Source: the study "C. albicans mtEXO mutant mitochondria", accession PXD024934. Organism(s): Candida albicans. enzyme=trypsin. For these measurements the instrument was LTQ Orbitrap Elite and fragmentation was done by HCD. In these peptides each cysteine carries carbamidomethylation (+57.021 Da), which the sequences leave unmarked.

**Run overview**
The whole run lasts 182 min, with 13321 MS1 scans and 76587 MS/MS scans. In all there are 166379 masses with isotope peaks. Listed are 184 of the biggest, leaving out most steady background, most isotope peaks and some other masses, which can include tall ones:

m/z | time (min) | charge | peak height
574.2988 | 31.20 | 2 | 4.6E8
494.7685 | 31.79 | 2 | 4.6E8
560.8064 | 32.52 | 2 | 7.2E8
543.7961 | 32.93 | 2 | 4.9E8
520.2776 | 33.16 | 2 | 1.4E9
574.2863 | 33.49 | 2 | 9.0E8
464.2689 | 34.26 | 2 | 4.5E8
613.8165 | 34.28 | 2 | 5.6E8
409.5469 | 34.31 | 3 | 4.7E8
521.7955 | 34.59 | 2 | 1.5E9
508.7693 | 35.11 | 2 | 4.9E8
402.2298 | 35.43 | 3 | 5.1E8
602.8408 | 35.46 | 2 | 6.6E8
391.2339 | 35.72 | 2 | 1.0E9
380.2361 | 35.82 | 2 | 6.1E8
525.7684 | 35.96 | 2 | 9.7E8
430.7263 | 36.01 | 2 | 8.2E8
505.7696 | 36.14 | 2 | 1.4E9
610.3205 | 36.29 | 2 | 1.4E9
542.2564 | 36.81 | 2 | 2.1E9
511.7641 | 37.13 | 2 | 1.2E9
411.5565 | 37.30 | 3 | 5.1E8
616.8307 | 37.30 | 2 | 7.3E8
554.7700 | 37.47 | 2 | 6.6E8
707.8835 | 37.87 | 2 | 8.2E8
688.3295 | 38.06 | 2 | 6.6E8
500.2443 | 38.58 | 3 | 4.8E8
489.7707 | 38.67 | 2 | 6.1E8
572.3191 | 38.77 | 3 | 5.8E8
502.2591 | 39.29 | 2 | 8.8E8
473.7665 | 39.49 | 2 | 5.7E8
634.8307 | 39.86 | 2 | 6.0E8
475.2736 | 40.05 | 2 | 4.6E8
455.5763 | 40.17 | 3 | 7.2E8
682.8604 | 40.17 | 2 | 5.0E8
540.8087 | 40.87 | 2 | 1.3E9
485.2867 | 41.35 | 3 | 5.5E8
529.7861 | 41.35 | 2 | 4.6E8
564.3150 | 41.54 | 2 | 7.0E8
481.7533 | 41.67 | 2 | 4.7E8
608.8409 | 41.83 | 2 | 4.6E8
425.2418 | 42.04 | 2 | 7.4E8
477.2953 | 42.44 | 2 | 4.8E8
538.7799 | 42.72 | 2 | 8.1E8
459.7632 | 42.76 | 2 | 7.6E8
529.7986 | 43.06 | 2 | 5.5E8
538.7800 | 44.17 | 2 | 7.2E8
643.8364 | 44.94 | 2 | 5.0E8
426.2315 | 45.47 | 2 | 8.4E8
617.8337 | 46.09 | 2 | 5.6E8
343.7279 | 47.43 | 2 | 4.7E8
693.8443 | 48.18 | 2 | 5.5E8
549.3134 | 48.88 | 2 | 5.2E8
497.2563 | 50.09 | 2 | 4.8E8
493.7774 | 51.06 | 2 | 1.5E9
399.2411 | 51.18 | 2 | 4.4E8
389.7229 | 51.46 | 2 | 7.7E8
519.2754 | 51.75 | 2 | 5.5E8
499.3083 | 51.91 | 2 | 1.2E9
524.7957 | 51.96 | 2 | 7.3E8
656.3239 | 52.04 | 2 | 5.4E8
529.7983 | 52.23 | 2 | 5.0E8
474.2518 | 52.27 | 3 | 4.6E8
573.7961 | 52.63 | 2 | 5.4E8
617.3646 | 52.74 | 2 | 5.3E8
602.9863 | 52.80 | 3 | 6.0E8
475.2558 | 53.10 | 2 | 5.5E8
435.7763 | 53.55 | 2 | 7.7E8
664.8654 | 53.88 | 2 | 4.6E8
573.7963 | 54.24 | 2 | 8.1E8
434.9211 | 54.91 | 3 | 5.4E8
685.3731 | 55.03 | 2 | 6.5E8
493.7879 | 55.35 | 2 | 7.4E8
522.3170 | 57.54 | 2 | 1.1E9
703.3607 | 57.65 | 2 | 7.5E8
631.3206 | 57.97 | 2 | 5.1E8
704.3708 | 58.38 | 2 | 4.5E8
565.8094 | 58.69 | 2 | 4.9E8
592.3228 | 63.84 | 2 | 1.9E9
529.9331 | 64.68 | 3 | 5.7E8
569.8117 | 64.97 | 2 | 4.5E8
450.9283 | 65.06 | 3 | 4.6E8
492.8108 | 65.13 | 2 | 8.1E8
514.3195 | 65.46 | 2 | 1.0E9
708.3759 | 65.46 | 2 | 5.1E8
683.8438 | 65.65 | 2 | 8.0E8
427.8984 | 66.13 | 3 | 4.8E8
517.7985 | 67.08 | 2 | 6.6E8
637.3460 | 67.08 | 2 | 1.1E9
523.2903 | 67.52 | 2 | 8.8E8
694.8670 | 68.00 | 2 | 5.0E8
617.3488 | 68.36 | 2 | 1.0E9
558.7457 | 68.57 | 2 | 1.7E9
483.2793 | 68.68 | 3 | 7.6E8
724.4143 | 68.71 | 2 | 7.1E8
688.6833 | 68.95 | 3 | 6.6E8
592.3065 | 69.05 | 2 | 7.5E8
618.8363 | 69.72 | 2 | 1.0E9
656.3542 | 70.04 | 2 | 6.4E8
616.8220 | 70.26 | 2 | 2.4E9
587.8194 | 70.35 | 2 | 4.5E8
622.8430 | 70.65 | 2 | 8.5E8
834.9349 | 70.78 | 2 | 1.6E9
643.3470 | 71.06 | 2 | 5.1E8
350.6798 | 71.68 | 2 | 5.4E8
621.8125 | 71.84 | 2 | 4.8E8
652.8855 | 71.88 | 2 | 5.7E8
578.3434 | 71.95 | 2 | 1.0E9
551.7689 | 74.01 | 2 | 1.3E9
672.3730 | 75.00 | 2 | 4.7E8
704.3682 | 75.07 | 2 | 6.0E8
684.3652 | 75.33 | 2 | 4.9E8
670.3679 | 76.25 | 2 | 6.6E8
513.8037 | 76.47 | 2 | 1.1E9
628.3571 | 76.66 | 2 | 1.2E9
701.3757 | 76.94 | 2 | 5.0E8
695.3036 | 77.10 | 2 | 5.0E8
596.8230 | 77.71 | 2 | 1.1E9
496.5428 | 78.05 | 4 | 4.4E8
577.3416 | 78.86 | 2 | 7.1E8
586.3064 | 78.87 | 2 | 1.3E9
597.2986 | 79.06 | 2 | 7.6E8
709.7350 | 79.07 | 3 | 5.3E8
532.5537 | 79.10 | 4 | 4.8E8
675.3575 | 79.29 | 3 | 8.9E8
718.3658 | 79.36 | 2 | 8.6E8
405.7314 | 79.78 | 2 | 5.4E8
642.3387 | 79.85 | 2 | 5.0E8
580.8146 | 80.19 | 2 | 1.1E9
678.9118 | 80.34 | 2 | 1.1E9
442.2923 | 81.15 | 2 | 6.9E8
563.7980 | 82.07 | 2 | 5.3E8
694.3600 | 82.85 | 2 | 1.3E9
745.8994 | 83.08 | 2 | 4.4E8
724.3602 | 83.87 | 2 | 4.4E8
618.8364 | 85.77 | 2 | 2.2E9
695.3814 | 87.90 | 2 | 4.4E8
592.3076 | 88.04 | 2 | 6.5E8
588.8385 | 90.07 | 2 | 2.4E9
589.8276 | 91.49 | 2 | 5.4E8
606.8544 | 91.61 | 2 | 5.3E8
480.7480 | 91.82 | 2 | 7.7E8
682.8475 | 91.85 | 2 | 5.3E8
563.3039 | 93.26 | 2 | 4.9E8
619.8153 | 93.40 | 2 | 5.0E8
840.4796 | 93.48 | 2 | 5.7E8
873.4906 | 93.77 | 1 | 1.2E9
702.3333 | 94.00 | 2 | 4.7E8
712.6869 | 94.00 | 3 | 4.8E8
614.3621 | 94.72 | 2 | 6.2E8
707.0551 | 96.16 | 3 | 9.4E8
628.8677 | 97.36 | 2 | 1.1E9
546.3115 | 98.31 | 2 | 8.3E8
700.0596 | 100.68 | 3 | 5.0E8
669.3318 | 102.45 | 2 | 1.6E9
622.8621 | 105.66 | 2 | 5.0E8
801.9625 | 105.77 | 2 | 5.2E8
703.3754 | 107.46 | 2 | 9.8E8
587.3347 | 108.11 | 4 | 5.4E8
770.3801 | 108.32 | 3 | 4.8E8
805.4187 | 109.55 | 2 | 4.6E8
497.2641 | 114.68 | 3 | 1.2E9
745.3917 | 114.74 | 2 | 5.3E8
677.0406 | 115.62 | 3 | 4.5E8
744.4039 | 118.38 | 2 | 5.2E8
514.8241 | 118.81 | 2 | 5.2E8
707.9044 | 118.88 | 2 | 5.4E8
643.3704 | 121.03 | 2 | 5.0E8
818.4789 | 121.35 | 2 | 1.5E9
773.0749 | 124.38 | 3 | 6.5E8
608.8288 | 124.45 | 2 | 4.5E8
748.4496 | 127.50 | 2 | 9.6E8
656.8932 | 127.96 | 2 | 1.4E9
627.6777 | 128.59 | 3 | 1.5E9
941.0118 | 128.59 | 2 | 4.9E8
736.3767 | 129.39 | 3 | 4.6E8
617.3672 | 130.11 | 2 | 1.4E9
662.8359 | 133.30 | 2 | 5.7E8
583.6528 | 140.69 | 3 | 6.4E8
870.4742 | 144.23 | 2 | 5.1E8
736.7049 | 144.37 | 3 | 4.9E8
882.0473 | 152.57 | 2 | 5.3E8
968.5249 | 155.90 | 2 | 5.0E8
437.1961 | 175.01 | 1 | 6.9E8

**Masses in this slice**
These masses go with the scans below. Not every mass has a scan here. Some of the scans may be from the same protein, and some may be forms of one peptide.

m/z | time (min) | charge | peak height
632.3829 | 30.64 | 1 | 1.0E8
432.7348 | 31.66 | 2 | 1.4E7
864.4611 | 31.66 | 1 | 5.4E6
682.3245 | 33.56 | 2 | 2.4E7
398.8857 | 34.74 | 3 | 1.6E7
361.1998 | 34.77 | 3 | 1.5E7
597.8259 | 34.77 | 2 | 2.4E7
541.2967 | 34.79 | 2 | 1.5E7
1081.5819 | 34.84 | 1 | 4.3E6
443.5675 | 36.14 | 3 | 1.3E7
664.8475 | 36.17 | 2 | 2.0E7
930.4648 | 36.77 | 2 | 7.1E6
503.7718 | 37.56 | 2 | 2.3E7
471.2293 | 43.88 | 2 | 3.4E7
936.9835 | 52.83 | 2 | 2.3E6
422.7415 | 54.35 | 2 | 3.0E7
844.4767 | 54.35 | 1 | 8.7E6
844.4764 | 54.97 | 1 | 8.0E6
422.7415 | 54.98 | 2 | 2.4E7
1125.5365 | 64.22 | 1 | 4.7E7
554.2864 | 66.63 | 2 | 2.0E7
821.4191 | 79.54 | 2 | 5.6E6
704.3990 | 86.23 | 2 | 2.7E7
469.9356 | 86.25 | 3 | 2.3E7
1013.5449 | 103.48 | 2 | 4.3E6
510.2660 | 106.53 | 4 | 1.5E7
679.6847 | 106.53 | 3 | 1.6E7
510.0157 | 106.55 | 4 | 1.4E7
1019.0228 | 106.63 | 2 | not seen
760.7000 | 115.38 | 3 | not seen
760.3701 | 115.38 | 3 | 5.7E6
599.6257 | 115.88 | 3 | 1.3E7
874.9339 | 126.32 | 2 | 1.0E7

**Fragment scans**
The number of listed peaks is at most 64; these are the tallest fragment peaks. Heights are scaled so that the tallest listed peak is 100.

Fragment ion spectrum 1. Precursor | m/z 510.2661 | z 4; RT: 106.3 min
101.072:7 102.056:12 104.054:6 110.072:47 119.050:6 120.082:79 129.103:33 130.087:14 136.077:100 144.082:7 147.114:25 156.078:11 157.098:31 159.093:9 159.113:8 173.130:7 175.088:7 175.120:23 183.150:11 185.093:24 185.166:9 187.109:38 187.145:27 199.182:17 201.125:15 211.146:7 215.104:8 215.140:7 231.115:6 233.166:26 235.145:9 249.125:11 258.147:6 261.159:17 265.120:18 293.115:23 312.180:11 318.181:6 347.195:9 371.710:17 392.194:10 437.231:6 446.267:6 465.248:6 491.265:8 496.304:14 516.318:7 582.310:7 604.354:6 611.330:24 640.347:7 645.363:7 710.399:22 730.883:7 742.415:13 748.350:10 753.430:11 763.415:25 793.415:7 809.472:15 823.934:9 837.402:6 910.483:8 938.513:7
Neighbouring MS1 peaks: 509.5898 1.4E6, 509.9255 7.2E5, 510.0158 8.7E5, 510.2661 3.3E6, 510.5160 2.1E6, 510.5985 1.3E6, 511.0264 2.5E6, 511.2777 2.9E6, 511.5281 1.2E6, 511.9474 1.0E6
Possible sequences:
1) IKESESYVYEVVDALHR picked at isotope +1: almost certain
From: Vacuolar transporter chaperone complex subunit 4 (VTC4, Q59PH5)
Marked peaks: 175.120 -> y1 | 312.180 -> y2 | 496.304 -> y4 | 611.330 -> y5 | 710.399 -> y6 | 809.472 -> y7 | 938.513 -> y8 | 837.402 -> b7 | 102.056 -> imm(E) | 110.072 -> imm(H) | 136.077 -> imm(Y)

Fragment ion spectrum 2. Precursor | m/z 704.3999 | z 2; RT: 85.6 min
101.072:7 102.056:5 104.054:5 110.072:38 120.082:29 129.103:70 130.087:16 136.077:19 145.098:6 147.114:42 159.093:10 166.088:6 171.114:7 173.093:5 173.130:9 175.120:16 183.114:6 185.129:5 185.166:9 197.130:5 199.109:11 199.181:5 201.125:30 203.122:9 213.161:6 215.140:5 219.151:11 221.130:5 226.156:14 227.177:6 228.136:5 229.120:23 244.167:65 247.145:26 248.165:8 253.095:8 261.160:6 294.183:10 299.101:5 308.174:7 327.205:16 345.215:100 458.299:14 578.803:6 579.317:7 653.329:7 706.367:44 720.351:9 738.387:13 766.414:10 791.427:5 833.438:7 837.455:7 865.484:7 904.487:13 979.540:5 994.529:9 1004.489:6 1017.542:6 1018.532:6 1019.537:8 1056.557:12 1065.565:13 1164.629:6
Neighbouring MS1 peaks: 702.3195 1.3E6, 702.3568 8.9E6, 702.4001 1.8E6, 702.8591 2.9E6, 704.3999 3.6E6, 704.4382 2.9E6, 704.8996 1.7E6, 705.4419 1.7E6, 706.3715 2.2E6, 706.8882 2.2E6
Possible sequences:
1) DLVTSHLVEAVPK: almost certain
From: Vacuolar transporter chaperone complex subunit 4 (VTC4, Q59PH5)
Marked peaks: 147.114 -> y1 | 244.167 -> y2 | 229.120 -> b2 | 653.329 -> b6 | 766.414 -> b7 | 865.484 -> b8 | 994.529 -> b9 | 1065.565 -> b10 | 1164.629 -> b11 | 129.103 -> y1-H2O | 130.087 -> y1-NH3 | 226.156 -> y2-H2O | 201.125 -> a2 | 102.056 -> imm(E) | 110.072 -> imm(H)

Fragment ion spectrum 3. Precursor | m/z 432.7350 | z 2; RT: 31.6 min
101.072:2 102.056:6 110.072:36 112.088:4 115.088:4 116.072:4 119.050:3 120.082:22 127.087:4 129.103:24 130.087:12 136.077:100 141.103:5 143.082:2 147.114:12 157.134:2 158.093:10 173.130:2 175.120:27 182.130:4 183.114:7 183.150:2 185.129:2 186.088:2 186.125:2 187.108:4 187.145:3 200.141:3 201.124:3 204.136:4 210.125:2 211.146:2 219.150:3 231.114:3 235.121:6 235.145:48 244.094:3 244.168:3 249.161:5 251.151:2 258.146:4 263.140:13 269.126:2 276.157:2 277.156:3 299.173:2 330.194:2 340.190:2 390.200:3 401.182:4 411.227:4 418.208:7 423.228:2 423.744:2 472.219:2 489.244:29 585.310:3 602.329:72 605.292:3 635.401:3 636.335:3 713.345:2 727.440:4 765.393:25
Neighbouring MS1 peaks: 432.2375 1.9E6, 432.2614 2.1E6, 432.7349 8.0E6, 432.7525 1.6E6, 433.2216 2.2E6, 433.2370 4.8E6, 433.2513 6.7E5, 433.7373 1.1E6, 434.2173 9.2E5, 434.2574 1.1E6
Possible sequences:
1) VYLANER: almost certain
From: Vacuolar transporter chaperone complex subunit 4 (VTC4, Q59PH5)
Marked peaks: 175.120 -> y1 | 418.208 -> y3 | 489.244 -> y4 | 602.329 -> y5 | 765.393 -> y6 | 263.140 -> b2 | 158.093 -> y1-NH3 | 401.182 -> y3-NH3 | 472.219 -> y4-NH3 | 235.145 -> a2 | 157.134 -> internal LA-CO | 185.129 -> internal LA | 186.088 -> internal AN | 244.094 -> internal NE | 249.161 -> internal YL-CO | 277.156 -> internal YL | 299.173 -> internal LAN | 102.056 -> imm(E) | 112.088 -> imm(R-NH3) | 136.077 -> imm(Y)

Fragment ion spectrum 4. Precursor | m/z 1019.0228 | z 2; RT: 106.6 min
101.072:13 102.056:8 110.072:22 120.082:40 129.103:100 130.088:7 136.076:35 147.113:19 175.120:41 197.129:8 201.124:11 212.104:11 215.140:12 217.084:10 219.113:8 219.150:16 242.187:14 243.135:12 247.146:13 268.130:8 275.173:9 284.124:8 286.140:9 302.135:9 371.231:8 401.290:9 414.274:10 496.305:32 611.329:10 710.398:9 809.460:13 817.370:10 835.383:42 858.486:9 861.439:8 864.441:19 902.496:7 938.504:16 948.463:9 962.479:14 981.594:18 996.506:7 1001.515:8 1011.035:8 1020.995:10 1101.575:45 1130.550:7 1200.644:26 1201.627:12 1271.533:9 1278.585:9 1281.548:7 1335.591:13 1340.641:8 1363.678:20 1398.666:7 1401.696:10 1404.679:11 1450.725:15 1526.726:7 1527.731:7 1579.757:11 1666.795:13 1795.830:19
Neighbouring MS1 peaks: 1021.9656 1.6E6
Possible sequences:
1) IKESESYVYEVVDALHR: almost certain
From: Vacuolar transporter chaperone complex subunit 4 (VTC4, Q59PH5)
Marked peaks: 175.120 -> y1 | 496.305 -> y4 | 611.329 -> y5 | 710.398 -> y6 | 809.460 -> y7 | 938.504 -> y8 | 1101.575 -> y9 | 1200.644 -> y10 | 1363.678 -> y11 | 1450.725 -> y12 | 1579.757 -> y13 | 1666.795 -> y14 | 1795.830 -> y15 | 962.479 -> y16++ | 242.187 -> b2 | 371.231 -> b3 | 286.140 -> internal VDA | 102.056 -> imm(E) | 110.072 -> imm(H) | 136.076 -> imm(Y)

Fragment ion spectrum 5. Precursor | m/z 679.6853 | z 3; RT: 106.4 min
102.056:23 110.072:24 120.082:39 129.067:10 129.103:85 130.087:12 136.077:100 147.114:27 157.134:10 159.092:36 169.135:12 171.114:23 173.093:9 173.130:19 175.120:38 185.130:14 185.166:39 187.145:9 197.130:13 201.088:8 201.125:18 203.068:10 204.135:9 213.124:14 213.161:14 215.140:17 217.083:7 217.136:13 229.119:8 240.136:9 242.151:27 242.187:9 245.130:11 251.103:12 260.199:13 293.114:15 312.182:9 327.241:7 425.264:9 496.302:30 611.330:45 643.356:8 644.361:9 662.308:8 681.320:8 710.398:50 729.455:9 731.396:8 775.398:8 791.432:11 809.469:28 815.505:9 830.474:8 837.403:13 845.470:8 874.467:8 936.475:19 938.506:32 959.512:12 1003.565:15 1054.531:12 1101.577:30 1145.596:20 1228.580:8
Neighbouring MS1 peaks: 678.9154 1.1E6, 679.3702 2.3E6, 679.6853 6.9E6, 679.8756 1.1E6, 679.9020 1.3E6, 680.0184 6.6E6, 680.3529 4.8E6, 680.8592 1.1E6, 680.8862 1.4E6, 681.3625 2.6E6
Same neutral mass as scan 4, at another charge and at about the same time. Recurring here: scan 4's b2, y1, y4, y5, y6, y7, y8 and y9.
Possible sequences:
1) IKESESYVYEVVDALHR: almost certain
From: Vacuolar transporter chaperone complex subunit 4 (VTC4, Q59PH5)
Marked peaks: 175.120 -> y1 | 312.182 -> y2 | 425.264 -> y3 | 496.302 -> y4 | 611.330 -> y5 | 710.398 -> y6 | 809.469 -> y7 | 938.506 -> y8 | 1101.577 -> y9 | 242.187 -> b2 | 837.403 -> b7 | 936.475 -> b8 | 1228.580 -> b10 | 102.056 -> imm(E) | 110.072 -> imm(H) | 136.077 -> imm(Y)

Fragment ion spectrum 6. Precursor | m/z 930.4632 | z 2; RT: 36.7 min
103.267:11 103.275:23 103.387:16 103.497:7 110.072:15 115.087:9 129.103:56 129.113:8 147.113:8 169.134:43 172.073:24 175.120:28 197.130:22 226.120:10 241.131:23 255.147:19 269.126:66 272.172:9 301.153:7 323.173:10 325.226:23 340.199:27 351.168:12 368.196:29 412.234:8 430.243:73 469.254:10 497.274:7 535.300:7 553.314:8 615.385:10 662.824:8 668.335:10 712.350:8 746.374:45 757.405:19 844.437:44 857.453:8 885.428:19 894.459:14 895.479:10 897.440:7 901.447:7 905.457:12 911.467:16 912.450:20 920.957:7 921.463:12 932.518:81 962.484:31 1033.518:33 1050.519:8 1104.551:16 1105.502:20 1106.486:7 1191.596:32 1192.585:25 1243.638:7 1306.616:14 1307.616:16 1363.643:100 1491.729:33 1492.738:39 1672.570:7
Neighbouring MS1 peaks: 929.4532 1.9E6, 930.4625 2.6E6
Possible sequences:
1) GNPVKGDSAAGGGQQNFVR picked at isotope +1: almost certain
From: Vacuolar transporter chaperone complex subunit 4 (VTC4, Q59PH5)
Marked peaks: 175.120 -> y1 | 535.300 -> y4 | 905.457 -> y8 | 962.484 -> y9 | 1033.518 -> y10 | 1104.551 -> y11 | 1191.596 -> y12 | 1306.616 -> y13 | 1363.643 -> y14 | 1491.729 -> y15 | 746.374 -> y15++ | 844.437 -> y17++ | 901.447 -> y18++ | 172.073 -> b2 | 269.126 -> b3 | 368.196 -> b4 | 553.314 -> b6 | 668.335 -> b7 | 897.440 -> b10 | 662.824 -> b15++ | 351.168 -> b4-NH3 | 1307.616 -> b15-NH3 | 241.131 -> a3 | 340.199 -> a4 | 920.957 -> p-H2O++ | 921.463 -> p-NH3++ | 169.134 -> internal PV-CO | 197.130 -> internal PV | 301.153 -> internal KGD | 325.226 -> internal PVK | 497.274 -> internal PVKGD | 129.113 -> imm(R) | 1492.738 -> y15 M+1

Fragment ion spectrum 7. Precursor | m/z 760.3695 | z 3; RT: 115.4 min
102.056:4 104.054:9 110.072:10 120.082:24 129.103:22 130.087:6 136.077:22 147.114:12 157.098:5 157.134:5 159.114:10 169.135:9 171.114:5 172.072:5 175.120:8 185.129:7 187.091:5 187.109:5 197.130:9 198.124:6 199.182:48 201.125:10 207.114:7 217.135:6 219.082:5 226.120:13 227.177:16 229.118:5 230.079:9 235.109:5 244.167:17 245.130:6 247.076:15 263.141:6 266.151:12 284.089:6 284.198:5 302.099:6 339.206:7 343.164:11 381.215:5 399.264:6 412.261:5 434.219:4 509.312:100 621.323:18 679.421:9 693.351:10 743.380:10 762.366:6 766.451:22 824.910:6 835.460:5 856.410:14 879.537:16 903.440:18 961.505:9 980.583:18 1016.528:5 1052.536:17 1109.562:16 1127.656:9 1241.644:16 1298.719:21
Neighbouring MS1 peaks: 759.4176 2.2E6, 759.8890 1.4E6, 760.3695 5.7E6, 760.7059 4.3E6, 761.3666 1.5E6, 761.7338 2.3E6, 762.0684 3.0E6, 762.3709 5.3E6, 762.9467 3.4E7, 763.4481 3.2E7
Possible sequences:
1) MDIGVDYPFPQLPEKDVCR: highly likely
From: Vacuolar transporter chaperone complex subunit 4 (VTC4, Q59PH5)
Marked peaks: 175.120 -> y1 | 434.219 -> y3 | 903.440 -> y7 | 1016.528 -> y8 | 1241.644 -> y10 | 621.323 -> y10++ | 743.380 -> y12++ | 824.910 -> y13++ | 247.076 -> b2 | 219.082 -> a2 | 339.206 -> internal PQL | 102.056 -> imm(E) | 104.054 -> imm(M) | 120.082 -> imm(F) | 136.077 -> imm(Y)

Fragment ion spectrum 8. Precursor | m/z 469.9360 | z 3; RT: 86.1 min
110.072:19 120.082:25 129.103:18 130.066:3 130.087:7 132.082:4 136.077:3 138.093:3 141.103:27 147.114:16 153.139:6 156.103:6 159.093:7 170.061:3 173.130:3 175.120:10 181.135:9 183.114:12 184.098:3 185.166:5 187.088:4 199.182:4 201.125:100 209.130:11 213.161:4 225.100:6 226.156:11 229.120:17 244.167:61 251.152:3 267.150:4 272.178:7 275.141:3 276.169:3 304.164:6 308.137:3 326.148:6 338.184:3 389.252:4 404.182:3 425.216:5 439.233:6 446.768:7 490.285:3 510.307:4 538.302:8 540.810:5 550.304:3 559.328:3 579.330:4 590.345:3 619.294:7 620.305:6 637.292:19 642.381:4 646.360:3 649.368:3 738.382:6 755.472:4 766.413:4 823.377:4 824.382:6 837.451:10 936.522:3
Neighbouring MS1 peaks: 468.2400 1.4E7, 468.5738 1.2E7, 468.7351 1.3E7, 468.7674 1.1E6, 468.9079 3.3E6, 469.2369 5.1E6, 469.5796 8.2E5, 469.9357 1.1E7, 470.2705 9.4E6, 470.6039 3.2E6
The same neutral mass as scan 2, in a different charge state and at about the same time. Recurring here: that scan's b2, b7, y1 and y2.
Possible sequences:
1) DLVTSHLVEAVPK: almost certain
From: Vacuolar transporter chaperone complex subunit 4 (VTC4, Q59PH5)
Marked peaks: 147.114 -> y1 | 244.167 -> y2 | 642.381 -> y6 | 755.472 -> y7 | 446.768 -> y8++ | 490.285 -> y9++ | 540.810 -> y10++ | 590.345 -> y11++ | 229.120 -> b2 | 766.413 -> b7 | 129.103 -> y1-H2O | 130.087 -> y1-NH3 | 226.156 -> y2-H2O | 201.125 -> a2 | 185.166 -> internal LV-CO | 213.161 -> internal LV | 225.100 -> internal SH | 251.152 -> internal HL | 308.137 -> internal TSH-H2O | 326.148 -> internal TSH | 338.184 -> internal SHL | 425.216 -> internal VTSH | 439.233 -> internal TSHL | 110.072 -> imm(H)

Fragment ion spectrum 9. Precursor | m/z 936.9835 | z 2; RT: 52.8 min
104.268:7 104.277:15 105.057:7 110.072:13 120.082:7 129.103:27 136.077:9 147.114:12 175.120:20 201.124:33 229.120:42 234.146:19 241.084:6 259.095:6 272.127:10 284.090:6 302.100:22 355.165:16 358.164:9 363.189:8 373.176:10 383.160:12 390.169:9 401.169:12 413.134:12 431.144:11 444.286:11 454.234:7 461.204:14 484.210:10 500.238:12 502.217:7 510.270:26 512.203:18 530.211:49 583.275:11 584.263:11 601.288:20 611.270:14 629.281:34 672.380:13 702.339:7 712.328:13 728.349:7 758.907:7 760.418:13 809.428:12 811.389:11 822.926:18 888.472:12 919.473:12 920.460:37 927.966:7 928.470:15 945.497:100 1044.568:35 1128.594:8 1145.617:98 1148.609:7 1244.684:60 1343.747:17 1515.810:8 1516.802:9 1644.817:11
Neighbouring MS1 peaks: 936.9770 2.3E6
Possible sequences:
1) VEEGDVVTVGQCRPISK: almost certain
From: Small ribosomal subunit protein uS17 (orf19.4149.1, A0A1D8PN83)
Marked peaks: 147.114 -> y1 | 234.146 -> y2 | 444.286 -> y4 | 760.418 -> y6 | 888.472 -> y7 | 945.497 -> y8 | 1044.568 -> y9 | 1145.617 -> y10 | 1244.684 -> y11 | 1343.747 -> y12 | 672.380 -> y12++ | 1515.810 -> y14 | 822.926 -> y15++ | 229.120 -> b2 | 358.164 -> b3 | 530.211 -> b5 | 629.281 -> b6 | 728.349 -> b7 | 928.470 -> b9 | 129.103 -> y1-H2O | 1128.594 -> y10-NH3 | 512.203 -> b5-H2O | 611.270 -> b6-H2O | 811.389 -> b8-H2O | 201.124 -> a2 | 502.217 -> a5 | 601.288 -> a6 | 241.084 -> internal EE-H2O | 259.095 -> internal EE | 272.127 -> internal GDV | 284.090 -> internal EGD-H2O | 302.100 -> internal EGD | 401.169 -> internal EGDV | 431.144 -> internal EEGD | 1516.802 -> y14 M+1

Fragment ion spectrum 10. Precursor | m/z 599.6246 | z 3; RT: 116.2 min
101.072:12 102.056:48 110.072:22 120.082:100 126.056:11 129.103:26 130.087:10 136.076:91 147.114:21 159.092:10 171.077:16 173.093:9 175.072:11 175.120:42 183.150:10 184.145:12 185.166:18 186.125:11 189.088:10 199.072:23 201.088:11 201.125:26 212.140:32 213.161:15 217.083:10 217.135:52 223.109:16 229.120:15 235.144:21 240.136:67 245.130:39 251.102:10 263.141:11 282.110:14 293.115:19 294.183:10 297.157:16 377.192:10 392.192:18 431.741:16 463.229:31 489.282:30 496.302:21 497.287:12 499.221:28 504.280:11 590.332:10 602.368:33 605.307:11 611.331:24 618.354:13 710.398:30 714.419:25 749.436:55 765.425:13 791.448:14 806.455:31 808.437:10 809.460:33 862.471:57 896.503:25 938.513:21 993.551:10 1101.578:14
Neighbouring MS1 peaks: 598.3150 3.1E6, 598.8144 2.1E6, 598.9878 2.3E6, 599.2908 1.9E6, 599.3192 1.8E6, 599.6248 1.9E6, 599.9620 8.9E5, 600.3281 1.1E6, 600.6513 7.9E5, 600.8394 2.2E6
Possible sequences:
1) ESESYVYEVVDALHR picked at isotope +1: almost certain
From: Vacuolar transporter chaperone complex subunit 4 (VTC4, Q59PH5)
Marked peaks: 175.120 -> y1 | 496.302 -> y4 | 611.331 -> y5 | 710.398 -> y6 | 938.513 -> y8 | 1101.578 -> y9 | 217.083 -> b2 | 199.072 -> b2-H2O | 102.056 -> a1 | 189.088 -> a2 | 110.072 -> imm(H) | 136.076 -> imm(Y)

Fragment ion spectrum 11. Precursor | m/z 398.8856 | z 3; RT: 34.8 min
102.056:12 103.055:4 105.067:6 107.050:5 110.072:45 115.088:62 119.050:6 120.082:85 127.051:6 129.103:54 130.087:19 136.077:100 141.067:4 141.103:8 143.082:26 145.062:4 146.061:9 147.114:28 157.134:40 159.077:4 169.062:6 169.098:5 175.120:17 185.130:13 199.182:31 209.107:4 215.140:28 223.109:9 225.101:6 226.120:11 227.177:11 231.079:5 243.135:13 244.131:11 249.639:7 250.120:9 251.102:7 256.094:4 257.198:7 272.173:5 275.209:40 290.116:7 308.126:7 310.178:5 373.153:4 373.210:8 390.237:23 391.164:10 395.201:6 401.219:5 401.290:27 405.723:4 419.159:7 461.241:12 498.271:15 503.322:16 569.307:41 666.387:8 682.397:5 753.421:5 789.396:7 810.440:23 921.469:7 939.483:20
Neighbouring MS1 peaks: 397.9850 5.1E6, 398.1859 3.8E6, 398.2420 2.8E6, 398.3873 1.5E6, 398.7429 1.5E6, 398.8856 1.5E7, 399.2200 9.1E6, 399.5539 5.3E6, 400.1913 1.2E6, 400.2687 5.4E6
Possible sequences:
1) AAIEGSYIDKK: almost certain
From: Small ribosomal subunit protein uS17 (orf19.4149.1, A0A1D8PN83)
Marked peaks: 147.114 -> y1 | 275.209 -> y2 | 390.237 -> y3 | 503.322 -> y4 | 666.387 -> y5 | 753.421 -> y6 | 810.440 -> y7 | 405.723 -> y7++ | 939.483 -> y8 | 143.082 -> b2 | 129.103 -> y1-H2O | 130.087 -> y1-NH3 | 257.198 -> y2-H2O | 373.210 -> y3-NH3 | 921.469 -> y8-H2O | 461.241 -> y8-H2O++ | 115.088 -> a2 | 290.116 -> internal GSY-H2O | 308.126 -> internal GSY | 102.056 -> imm(E) | 136.077 -> imm(Y)
Likely co-fragmented peptide: IIAPPER (2+, m/z 398.24): 175.120 -> y1 | 227.177 -> b2 | 401.219 -> y3 | 498.271 -> y4 | 569.307 -> y5 | 682.397 -> y6

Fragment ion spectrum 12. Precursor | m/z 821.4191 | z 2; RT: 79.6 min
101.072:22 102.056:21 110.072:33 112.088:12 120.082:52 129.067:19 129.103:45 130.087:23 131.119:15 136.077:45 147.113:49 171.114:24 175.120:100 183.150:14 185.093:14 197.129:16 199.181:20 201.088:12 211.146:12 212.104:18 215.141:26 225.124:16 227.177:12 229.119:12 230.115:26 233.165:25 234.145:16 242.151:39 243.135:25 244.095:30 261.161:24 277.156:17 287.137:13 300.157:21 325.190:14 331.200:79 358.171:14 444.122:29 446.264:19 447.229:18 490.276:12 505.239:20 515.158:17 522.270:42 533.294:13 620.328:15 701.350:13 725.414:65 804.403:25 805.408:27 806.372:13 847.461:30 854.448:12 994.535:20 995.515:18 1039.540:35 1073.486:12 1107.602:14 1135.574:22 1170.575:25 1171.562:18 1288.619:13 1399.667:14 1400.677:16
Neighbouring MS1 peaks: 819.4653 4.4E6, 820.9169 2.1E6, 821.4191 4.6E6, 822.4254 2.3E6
Possible sequences:
1) LQTQMGQEPPAWVR picked at isotope +1: highly likely
From: Vacuolar transporter chaperone complex subunit 4 (VTC4, Q59PH5)
Marked peaks: 175.120 -> y1 | 725.414 -> y6 | 854.448 -> y7 | 1039.540 -> y9 | 1170.575 -> y10 | 242.151 -> b2 | 225.124 -> b2-NH3 | 325.190 -> b3-H2O | 358.171 -> internal QTQ | 101.072 -> imm(Q) | 102.056 -> imm(E) | 112.088 -> imm(R-NH3)

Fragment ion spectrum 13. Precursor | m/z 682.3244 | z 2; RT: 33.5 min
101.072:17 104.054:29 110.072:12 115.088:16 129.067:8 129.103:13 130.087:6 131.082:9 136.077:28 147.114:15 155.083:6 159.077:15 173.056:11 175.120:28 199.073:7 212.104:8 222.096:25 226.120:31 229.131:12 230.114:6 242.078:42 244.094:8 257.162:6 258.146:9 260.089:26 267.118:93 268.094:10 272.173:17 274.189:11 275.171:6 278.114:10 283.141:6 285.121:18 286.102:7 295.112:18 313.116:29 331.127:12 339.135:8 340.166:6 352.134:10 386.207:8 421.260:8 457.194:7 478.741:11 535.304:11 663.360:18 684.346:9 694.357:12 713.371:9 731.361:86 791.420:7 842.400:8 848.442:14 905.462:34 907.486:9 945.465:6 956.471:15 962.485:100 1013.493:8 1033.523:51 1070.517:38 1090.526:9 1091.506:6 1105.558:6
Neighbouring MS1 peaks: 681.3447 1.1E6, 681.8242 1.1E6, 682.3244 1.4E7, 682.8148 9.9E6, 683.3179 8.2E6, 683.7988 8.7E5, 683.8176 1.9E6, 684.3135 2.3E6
Possible sequences:
1) GDSAAGGGQQNFVR: almost certain
From: Vacuolar transporter chaperone complex subunit 4 (VTC4, Q59PH5)
Marked peaks: 175.120 -> y1 | 274.189 -> y2 | 421.260 -> y3 | 535.304 -> y4 | 663.360 -> y5 | 791.420 -> y6 | 848.442 -> y7 | 905.462 -> y8 | 962.485 -> y9 | 1033.523 -> y10 | 173.056 -> b2 | 260.089 -> b3 | 331.127 -> b4 | 257.162 -> y2-NH3 | 945.465 -> y9-NH3 | 242.078 -> b3-H2O | 313.116 -> b4-H2O | 212.104 -> internal SAA-H2O | 230.114 -> internal SAA | 101.072 -> imm(Q)
Likely co-fragmented peptide: MYGGPQPTEEQK (2+, m/z 682.81): 147.114 -> y1 | 275.171 -> y2 | 295.112 -> b2 | 352.134 -> b3 | 731.361 -> y6 | 956.471 -> y8 | 1013.493 -> y9 | 1070.517 -> y10

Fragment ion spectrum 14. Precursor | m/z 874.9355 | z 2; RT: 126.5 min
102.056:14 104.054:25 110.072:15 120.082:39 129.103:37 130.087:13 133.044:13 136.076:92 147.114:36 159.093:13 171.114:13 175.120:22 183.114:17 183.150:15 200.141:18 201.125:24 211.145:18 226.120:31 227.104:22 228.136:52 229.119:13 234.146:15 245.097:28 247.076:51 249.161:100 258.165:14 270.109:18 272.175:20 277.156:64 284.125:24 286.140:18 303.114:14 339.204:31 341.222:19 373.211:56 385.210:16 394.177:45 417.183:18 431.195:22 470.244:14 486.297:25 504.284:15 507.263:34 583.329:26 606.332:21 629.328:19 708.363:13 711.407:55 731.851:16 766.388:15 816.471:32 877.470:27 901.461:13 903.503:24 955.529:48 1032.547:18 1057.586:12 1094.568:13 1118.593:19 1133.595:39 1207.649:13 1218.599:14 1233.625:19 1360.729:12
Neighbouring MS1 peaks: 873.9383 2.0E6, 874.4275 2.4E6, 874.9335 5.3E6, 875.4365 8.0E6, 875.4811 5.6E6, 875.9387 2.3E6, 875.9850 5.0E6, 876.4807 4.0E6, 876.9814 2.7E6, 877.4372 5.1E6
Relative to scan 7, this peptide measures about 530.23 Da lighter. Recurring here: scan 7's b2. Moved by the same mass: scan 7's y7 to 373.211 (y3 here), y8 to 486.297 (y4 here), y10 to 711.407 (y6 here).
Possible sequences:
1) MDIGVDYPFPQLPEK: almost certain
From: Vacuolar transporter chaperone complex subunit 4 (VTC4, Q59PH5)
Marked peaks: 147.114 -> y1 | 373.211 -> y3 | 486.297 -> y4 | 711.407 -> y6 | 955.529 -> y8 | 1118.593 -> y9 | 1233.625 -> y10 | 247.076 -> b2 | 417.183 -> b4 | 129.103 -> y1-H2O | 130.087 -> y1-NH3 | 286.140 -> internal DIG | 339.204 -> internal PQL | 385.210 -> internal DIGV | 470.244 -> internal PFPQ | 583.329 -> internal PFPQL | 102.056 -> imm(E) | 104.054 -> imm(M) | 120.082 -> imm(F) | 136.076 -> imm(Y)
Likely co-fragmented peptide: YILNLTESPIVICSK (2+, m/z 875.48): 234.146 -> y2 | 277.156 -> b2 | 394.177 -> y3 | 504.284 -> b4 | 507.263 -> y4 | 606.332 -> y5 | 816.471 -> y7 | 903.503 -> y8 | 1032.547 -> y9 | 1133.595 -> y10 | 1360.729 -> y12

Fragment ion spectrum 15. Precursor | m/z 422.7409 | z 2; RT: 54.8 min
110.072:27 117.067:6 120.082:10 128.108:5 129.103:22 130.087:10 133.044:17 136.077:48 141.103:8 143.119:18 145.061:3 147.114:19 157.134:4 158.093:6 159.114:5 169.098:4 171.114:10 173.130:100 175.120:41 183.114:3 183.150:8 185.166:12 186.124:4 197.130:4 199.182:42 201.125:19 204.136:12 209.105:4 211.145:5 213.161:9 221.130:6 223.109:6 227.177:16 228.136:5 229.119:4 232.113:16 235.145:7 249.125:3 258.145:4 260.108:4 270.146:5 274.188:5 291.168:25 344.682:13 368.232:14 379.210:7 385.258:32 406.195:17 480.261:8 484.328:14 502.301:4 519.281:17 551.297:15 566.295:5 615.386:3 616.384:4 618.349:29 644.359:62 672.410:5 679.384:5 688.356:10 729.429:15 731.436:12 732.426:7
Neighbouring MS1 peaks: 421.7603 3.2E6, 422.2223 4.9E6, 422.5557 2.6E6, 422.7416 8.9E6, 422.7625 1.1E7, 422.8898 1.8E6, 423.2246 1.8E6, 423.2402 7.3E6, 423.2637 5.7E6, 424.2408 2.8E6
Possible sequences:
1) SICVPIR: highly likely
From: Vacuolar transporter chaperone complex subunit 4 (VTC4, Q59PH5)
Marked peaks: 175.120 -> y1 | 385.258 -> y3 | 484.328 -> y4 | 644.359 -> y5 | 201.125 -> b2 | 158.093 -> y1-NH3 | 368.232 -> y3-NH3 | 183.114 -> b2-H2O | 173.130 -> a2 | 133.044 -> imm(C(cam))
Likely co-fragmented peptide: ILVLDSGK (2+, m/z 422.76): 147.114 -> y1 | 204.136 -> y2 | 227.177 -> b2 | 291.168 -> y3 | 406.195 -> y4 | 519.281 -> y5 | 618.349 -> y6 | 731.436 -> y7

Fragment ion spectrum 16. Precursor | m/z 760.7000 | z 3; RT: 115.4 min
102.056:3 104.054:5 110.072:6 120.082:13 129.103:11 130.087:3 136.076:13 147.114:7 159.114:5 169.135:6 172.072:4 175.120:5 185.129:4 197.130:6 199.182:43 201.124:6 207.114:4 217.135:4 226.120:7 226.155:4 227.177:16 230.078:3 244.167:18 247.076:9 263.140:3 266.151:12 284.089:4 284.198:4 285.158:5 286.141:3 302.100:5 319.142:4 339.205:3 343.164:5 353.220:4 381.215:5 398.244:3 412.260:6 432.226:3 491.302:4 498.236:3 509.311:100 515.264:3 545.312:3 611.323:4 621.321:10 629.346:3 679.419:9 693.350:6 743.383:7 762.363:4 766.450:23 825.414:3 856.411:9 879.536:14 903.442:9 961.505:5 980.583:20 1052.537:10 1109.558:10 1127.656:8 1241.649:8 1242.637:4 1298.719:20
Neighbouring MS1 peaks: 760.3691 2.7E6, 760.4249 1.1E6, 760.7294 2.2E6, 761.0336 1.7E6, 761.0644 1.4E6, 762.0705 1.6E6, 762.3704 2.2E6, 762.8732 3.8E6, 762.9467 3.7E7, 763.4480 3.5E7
Possible sequences:
1) MDIGVDYPFPQLPEKDVCR picked at isotope +1: about even
From: Vacuolar transporter chaperone complex subunit 4 (VTC4, Q59PH5), if the peptide is right
Marked peaks: 175.120 -> y1 | 903.442 -> y7 | 1241.649 -> y10 | 621.321 -> y10++ | 743.383 -> y12++ | 247.076 -> b2 | 498.236 -> b5-H2O | 102.056 -> imm(E) | 104.054 -> imm(M) | 120.082 -> imm(F) | 136.076 -> imm(Y)

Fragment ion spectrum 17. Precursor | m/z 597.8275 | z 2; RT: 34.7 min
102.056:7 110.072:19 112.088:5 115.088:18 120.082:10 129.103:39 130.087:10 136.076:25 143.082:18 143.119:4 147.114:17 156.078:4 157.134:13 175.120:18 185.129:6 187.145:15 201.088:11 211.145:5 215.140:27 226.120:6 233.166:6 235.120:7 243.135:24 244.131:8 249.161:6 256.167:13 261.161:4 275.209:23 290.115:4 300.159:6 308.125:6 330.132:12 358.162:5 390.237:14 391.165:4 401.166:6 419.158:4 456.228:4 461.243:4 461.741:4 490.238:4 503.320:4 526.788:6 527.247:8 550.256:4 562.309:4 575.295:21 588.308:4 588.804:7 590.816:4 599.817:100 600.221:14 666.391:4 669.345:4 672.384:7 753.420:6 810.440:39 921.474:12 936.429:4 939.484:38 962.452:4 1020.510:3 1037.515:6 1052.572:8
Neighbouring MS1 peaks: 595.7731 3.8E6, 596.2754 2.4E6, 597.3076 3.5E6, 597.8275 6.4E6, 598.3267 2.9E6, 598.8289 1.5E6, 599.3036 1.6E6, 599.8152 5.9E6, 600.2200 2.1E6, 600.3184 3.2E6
The same neutral mass as scan 11, in a different charge state and at about the same time. Recurring here: scan 11's y1, y2, y3, y4, y5, y6, y7 and y8.
Possible sequences:
1) AAIEGSYIDKK: almost certain
From: Small ribosomal subunit protein uS17 (orf19.4149.1, A0A1D8PN83)
Marked peaks: 147.114 -> y1 | 275.209 -> y2 | 390.237 -> y3 | 503.320 -> y4 | 666.391 -> y5 | 753.420 -> y6 | 810.440 -> y7 | 939.484 -> y8 | 1052.572 -> y9 | 526.788 -> y9++ | 562.309 -> y10++ | 143.082 -> b2 | 256.167 -> b3 | 129.103 -> y1-H2O | 130.087 -> y1-NH3 | 921.474 -> y8-H2O | 461.243 -> y8-H2O++ | 115.088 -> a2 | 290.115 -> internal GSY-H2O | 300.159 -> internal IEG | 308.125 -> internal GSY | 102.056 -> imm(E) | 136.076 -> imm(Y) | 461.741 -> y8-H2O++ M+1

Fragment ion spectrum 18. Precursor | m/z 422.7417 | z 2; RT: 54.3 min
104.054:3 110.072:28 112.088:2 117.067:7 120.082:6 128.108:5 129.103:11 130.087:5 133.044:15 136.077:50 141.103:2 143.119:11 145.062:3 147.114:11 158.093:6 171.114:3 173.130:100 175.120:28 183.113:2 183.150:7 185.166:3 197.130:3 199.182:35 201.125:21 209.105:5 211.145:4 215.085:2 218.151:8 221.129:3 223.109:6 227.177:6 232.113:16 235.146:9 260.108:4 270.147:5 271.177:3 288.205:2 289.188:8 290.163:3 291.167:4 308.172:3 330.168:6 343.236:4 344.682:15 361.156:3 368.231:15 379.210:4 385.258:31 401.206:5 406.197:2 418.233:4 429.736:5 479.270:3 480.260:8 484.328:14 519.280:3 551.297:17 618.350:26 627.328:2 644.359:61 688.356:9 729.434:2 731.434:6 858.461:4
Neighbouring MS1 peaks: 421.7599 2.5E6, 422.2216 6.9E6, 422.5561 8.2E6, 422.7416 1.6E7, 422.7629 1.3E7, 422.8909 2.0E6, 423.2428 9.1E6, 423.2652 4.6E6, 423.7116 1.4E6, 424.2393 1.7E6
The same precursor as scan 15. Recurring here: scan 15's b2, y1, y3, y4 and y5.
Possible sequences:
1) SICVPIR: almost certain
From: Vacuolar transporter chaperone complex subunit 4 (VTC4, Q59PH5)
Marked peaks: 175.120 -> y1 | 288.205 -> y2 | 385.258 -> y3 | 484.328 -> y4 | 644.359 -> y5 | 201.125 -> b2 | 361.156 -> b3 | 158.093 -> y1-NH3 | 271.177 -> y2-NH3 | 368.231 -> y3-NH3 | 627.328 -> y5-NH3 | 183.113 -> b2-H2O | 173.130 -> a2 | 183.150 -> internal PI-CO | 197.130 -> internal VP | 211.145 -> internal PI | 232.113 -> internal CV-CO | 260.108 -> internal CV | 112.088 -> imm(R-NH3) | 133.044 -> imm(C(cam))

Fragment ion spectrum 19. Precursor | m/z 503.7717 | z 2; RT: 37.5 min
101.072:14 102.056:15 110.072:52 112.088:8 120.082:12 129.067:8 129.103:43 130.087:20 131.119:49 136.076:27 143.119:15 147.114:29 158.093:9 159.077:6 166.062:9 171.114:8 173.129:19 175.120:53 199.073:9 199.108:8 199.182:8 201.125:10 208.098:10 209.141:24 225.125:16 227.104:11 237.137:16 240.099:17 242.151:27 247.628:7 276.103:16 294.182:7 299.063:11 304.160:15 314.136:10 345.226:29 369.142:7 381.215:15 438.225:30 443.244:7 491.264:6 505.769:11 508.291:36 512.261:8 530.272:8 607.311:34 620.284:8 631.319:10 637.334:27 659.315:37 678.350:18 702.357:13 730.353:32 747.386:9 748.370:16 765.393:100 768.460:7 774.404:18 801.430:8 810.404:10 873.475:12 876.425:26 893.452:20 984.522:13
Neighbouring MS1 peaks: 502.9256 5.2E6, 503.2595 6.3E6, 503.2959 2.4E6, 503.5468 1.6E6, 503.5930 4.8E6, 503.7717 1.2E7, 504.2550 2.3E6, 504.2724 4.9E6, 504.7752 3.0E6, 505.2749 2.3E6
Possible sequences:
1) IQQEYGIR: almost certain
From: Vacuolar transporter chaperone complex subunit 4 (VTC4, Q59PH5)
Marked peaks: 175.120 -> y1 | 345.226 -> y3 | 508.291 -> y4 | 637.334 -> y5 | 765.393 -> y6 | 893.452 -> y7 | 242.151 -> b2 | 158.093 -> y1-NH3 | 491.264 -> y4-NH3 | 747.386 -> y6-H2O | 748.370 -> y6-NH3 | 876.425 -> y7-NH3 | 438.225 -> y7-H2O++ | 225.125 -> b2-NH3 | 101.072 -> imm(Q) | 102.056 -> imm(E) | 112.088 -> imm(R-NH3) | 136.076 -> imm(Y)
Likely co-fragmented peptide: RGQTSEAVAPESFK (3+, m/z 502.93): 147.114 -> y1 | 294.182 -> y2 | 381.215 -> y3 | 530.272 -> b5 | 607.311 -> y5 | 659.315 -> b6 | 678.350 -> y6 | 730.353 -> b7

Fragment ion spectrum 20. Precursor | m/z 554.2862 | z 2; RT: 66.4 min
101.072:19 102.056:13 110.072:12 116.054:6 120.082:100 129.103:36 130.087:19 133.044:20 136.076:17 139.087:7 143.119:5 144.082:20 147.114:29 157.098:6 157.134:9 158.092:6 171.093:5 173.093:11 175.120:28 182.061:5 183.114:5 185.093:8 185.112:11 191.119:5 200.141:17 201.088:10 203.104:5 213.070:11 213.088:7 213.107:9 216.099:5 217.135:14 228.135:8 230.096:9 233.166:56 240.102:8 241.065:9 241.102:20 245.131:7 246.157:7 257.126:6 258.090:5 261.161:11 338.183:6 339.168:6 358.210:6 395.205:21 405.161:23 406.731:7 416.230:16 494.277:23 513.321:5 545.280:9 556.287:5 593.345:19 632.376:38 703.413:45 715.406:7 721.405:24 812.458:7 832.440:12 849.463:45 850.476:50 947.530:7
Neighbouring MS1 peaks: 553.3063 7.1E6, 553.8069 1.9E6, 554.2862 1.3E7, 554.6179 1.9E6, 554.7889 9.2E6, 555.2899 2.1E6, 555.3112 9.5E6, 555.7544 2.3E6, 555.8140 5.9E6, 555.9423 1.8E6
Possible sequences:
1) CPFAGTVSIR: almost certain
From: Small ribosomal subunit protein uS17 (orf19.4149.1, A0A1D8PN83)
Marked peaks: 175.120 -> y1 | 632.376 -> y6 | 703.413 -> y7 | 850.476 -> y8 | 947.530 -> y9 | 258.090 -> b2 | 405.161 -> b3 | 158.092 -> y1-NH3 | 358.210 -> y3-NH3 | 133.044 -> a1 | 230.096 -> a2 | 545.280 -> p-H2O++ | 120.082 -> imm(F)

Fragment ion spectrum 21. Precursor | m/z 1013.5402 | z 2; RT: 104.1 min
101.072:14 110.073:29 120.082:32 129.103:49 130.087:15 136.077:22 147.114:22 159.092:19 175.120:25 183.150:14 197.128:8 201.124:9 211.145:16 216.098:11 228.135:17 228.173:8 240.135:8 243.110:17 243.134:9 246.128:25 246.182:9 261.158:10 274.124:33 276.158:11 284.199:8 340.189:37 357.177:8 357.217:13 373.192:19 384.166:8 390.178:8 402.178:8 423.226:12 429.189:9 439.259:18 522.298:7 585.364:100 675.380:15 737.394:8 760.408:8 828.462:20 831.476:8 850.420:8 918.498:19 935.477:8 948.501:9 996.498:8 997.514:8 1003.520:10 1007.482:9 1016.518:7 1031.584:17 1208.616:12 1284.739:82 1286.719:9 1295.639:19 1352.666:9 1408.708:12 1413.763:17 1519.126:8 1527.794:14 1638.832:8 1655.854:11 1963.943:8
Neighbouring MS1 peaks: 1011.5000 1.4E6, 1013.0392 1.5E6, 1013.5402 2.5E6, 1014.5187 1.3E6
Possible sequences:
1) KVNQFLSGELTASQVFEK picked at isotope +1: almost certain
From: Vacuolar transporter chaperone complex subunit 4 (VTC4, Q59PH5)
Marked peaks: 147.114 -> y1 | 276.158 -> y2 | 423.226 -> y3 | 522.298 -> y4 | 737.394 -> y6 | 1208.616 -> y11 | 1295.639 -> y12 | 1408.708 -> y13 | 228.173 -> b2 | 1003.520 -> b9 | 129.103 -> y1-H2O | 130.087 -> y1-NH3 | 211.145 -> b2-NH3 | 101.072 -> imm(Q) | 120.082 -> imm(F)

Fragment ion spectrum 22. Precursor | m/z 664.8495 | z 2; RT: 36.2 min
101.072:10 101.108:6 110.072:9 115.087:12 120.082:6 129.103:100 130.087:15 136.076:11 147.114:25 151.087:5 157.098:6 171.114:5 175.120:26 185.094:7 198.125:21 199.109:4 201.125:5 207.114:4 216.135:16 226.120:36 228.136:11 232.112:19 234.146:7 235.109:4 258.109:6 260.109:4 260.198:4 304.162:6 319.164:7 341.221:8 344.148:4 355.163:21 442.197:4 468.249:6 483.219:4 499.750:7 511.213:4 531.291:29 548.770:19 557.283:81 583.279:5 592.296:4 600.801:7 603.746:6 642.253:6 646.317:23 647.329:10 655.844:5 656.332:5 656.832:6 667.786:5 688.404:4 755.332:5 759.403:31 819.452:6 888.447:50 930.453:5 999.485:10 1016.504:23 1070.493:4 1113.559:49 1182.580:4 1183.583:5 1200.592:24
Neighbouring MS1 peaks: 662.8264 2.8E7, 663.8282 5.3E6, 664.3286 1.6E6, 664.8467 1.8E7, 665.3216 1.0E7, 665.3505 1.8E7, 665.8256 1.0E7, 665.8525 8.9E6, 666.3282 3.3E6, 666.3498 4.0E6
Possible sequences:
1) KSPQEIDNLER: almost certain
From: Vacuolar transporter chaperone complex subunit 4 (VTC4, Q59PH5)
Marked peaks: 175.120 -> y1 | 304.162 -> y2 | 531.291 -> y4 | 646.317 -> y5 | 759.403 -> y6 | 888.447 -> y7 | 1016.504 -> y8 | 1113.559 -> y9 | 557.283 -> y9++ | 1200.592 -> y10 | 600.801 -> y10++ | 216.135 -> b2 | 999.485 -> y8-NH3 | 499.750 -> y8-H2O++ | 548.770 -> y9-NH3++ | 1182.580 -> y10-H2O | 198.125 -> b2-H2O | 199.109 -> b2-NH3 | 101.108 -> a1 | 655.844 -> p-H2O++ | 656.332 -> p-NH3++ | 157.098 -> internal SP-CO | 185.094 -> internal SP | 226.120 -> internal PQ | 228.136 -> internal NL | 258.109 -> internal QE | 355.163 -> internal PQE | 442.197 -> internal SPQE | 468.249 -> internal PQEI | 583.279 -> internal PQEID | 101.072 -> imm(Q) | 656.832 -> p-NH3++ M+1 | 1183.583 -> y10-H2O M+1
Likely co-fragmented peptide: CVNHMINSNIK (2+, m/z 665.33): 147.114 -> y1 | 260.109 -> b2 | 260.198 -> y2 | 511.213 -> b4 | 642.253 -> b5 | 688.404 -> y6 | 755.332 -> b6

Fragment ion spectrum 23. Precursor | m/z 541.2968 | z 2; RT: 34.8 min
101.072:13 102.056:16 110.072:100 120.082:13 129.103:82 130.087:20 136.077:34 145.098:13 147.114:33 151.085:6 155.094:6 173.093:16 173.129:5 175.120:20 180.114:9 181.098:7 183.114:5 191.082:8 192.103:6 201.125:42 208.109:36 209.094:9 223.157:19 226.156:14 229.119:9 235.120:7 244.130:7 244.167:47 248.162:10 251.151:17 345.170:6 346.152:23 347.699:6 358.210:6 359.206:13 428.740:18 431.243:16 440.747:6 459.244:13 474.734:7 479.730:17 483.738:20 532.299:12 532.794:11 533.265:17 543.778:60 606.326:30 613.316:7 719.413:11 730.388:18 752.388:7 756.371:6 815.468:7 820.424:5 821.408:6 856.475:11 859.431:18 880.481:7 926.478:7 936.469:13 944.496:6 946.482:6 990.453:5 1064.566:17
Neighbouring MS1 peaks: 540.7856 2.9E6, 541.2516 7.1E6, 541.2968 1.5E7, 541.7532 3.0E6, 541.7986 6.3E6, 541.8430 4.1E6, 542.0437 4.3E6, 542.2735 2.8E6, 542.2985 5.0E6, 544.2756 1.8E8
Possible sequences:
1) QPHIFTNPK: almost certain
From: Small ribosomal subunit protein uS17 (orf19.4149.1, A0A1D8PN83)
Marked peaks: 147.114 -> y1 | 244.167 -> y2 | 358.210 -> y3 | 606.326 -> y5 | 719.413 -> y6 | 856.475 -> y7 | 428.740 -> y7++ | 129.103 -> y1-H2O | 130.087 -> y1-NH3 | 226.156 -> y2-H2O | 208.109 -> b2-H2O | 209.094 -> b2-NH3 | 345.170 -> b3-H2O | 346.152 -> b3-NH3 | 101.072 -> a1 | 110.072 -> imm(H) | 120.082 -> imm(F)

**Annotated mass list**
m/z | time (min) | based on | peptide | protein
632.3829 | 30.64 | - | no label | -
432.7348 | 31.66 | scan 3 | VYLANER | VTC4
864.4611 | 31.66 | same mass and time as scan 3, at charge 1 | VYLANER | VTC4
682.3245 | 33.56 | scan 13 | GDSAAGGGQQNFVR | VTC4
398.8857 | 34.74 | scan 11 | AAIEGSYIDKK | orf19.4149.1
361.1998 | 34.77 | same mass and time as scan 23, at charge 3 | QPHIFTNPK | orf19.4149.1
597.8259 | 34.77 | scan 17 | AAIEGSYIDKK | orf19.4149.1
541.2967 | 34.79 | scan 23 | QPHIFTNPK | orf19.4149.1
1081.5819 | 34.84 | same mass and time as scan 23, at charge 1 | QPHIFTNPK | orf19.4149.1
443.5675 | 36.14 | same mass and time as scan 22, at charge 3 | KSPQEIDNLER | VTC4
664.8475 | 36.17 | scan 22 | KSPQEIDNLER | VTC4
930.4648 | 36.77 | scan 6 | GNPVKGDSAAGGGQQNFVR picked at isotope +1 | VTC4
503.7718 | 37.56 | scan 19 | IQQEYGIR | VTC4
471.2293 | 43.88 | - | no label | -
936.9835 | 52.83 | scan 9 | VEEGDVVTVGQCRPISK | orf19.4149.1
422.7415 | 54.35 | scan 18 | SICVPIR | VTC4
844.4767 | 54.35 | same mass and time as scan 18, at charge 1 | SICVPIR | VTC4
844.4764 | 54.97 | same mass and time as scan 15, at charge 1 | SICVPIR | VTC4
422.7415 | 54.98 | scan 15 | SICVPIR | VTC4
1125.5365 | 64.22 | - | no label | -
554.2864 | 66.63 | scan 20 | CPFAGTVSIR | orf19.4149.1
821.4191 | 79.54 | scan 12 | LQTQMGQEPPAWVR picked at isotope +1 | VTC4
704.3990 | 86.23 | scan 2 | DLVTSHLVEAVPK | VTC4
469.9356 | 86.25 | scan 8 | DLVTSHLVEAVPK | VTC4
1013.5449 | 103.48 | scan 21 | KVNQFLSGELTASQVFEK picked at isotope +1 | VTC4
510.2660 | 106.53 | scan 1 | IKESESYVYEVVDALHR picked at isotope +1 | VTC4
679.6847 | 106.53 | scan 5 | IKESESYVYEVVDALHR | VTC4
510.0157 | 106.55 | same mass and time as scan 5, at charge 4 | IKESESYVYEVVDALHR | VTC4
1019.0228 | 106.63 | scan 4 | IKESESYVYEVVDALHR | VTC4
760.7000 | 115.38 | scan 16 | MDIGVDYPFPQLPEKDVCR picked at isotope +1 (only a guess) | VTC4, if the peptide is right
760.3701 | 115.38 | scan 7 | MDIGVDYPFPQLPEKDVCR | VTC4
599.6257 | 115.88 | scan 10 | ESESYVYEVVDALHR picked at isotope +1 | VTC4
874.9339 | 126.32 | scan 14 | MDIGVDYPFPQLPEK | VTC4

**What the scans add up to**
- Scans 1, 2, 3, 4, 5, 6, 7, 8, 10, 12, 13, 14, 15, 18, 19, 21 and 22: 13 peptides of Vacuolar transporter chaperone complex subunit 4 (VTC4, Q59PH5). These scans cover residues 74-90, 186-204, 311-328, 335-345, 409-427, 437-463, 498-505, 604-610 and 615-621 of its 709 residues. Scan 16 may belong here too.
- Scans 9, 11, 17, 20 and 23: 4 peptides of Small ribosomal subunit protein uS17 (orf19.4149.1, A0A1D8PN83). These scans cover residues 16-24, 47-67 and 117-133 of its 155 residues.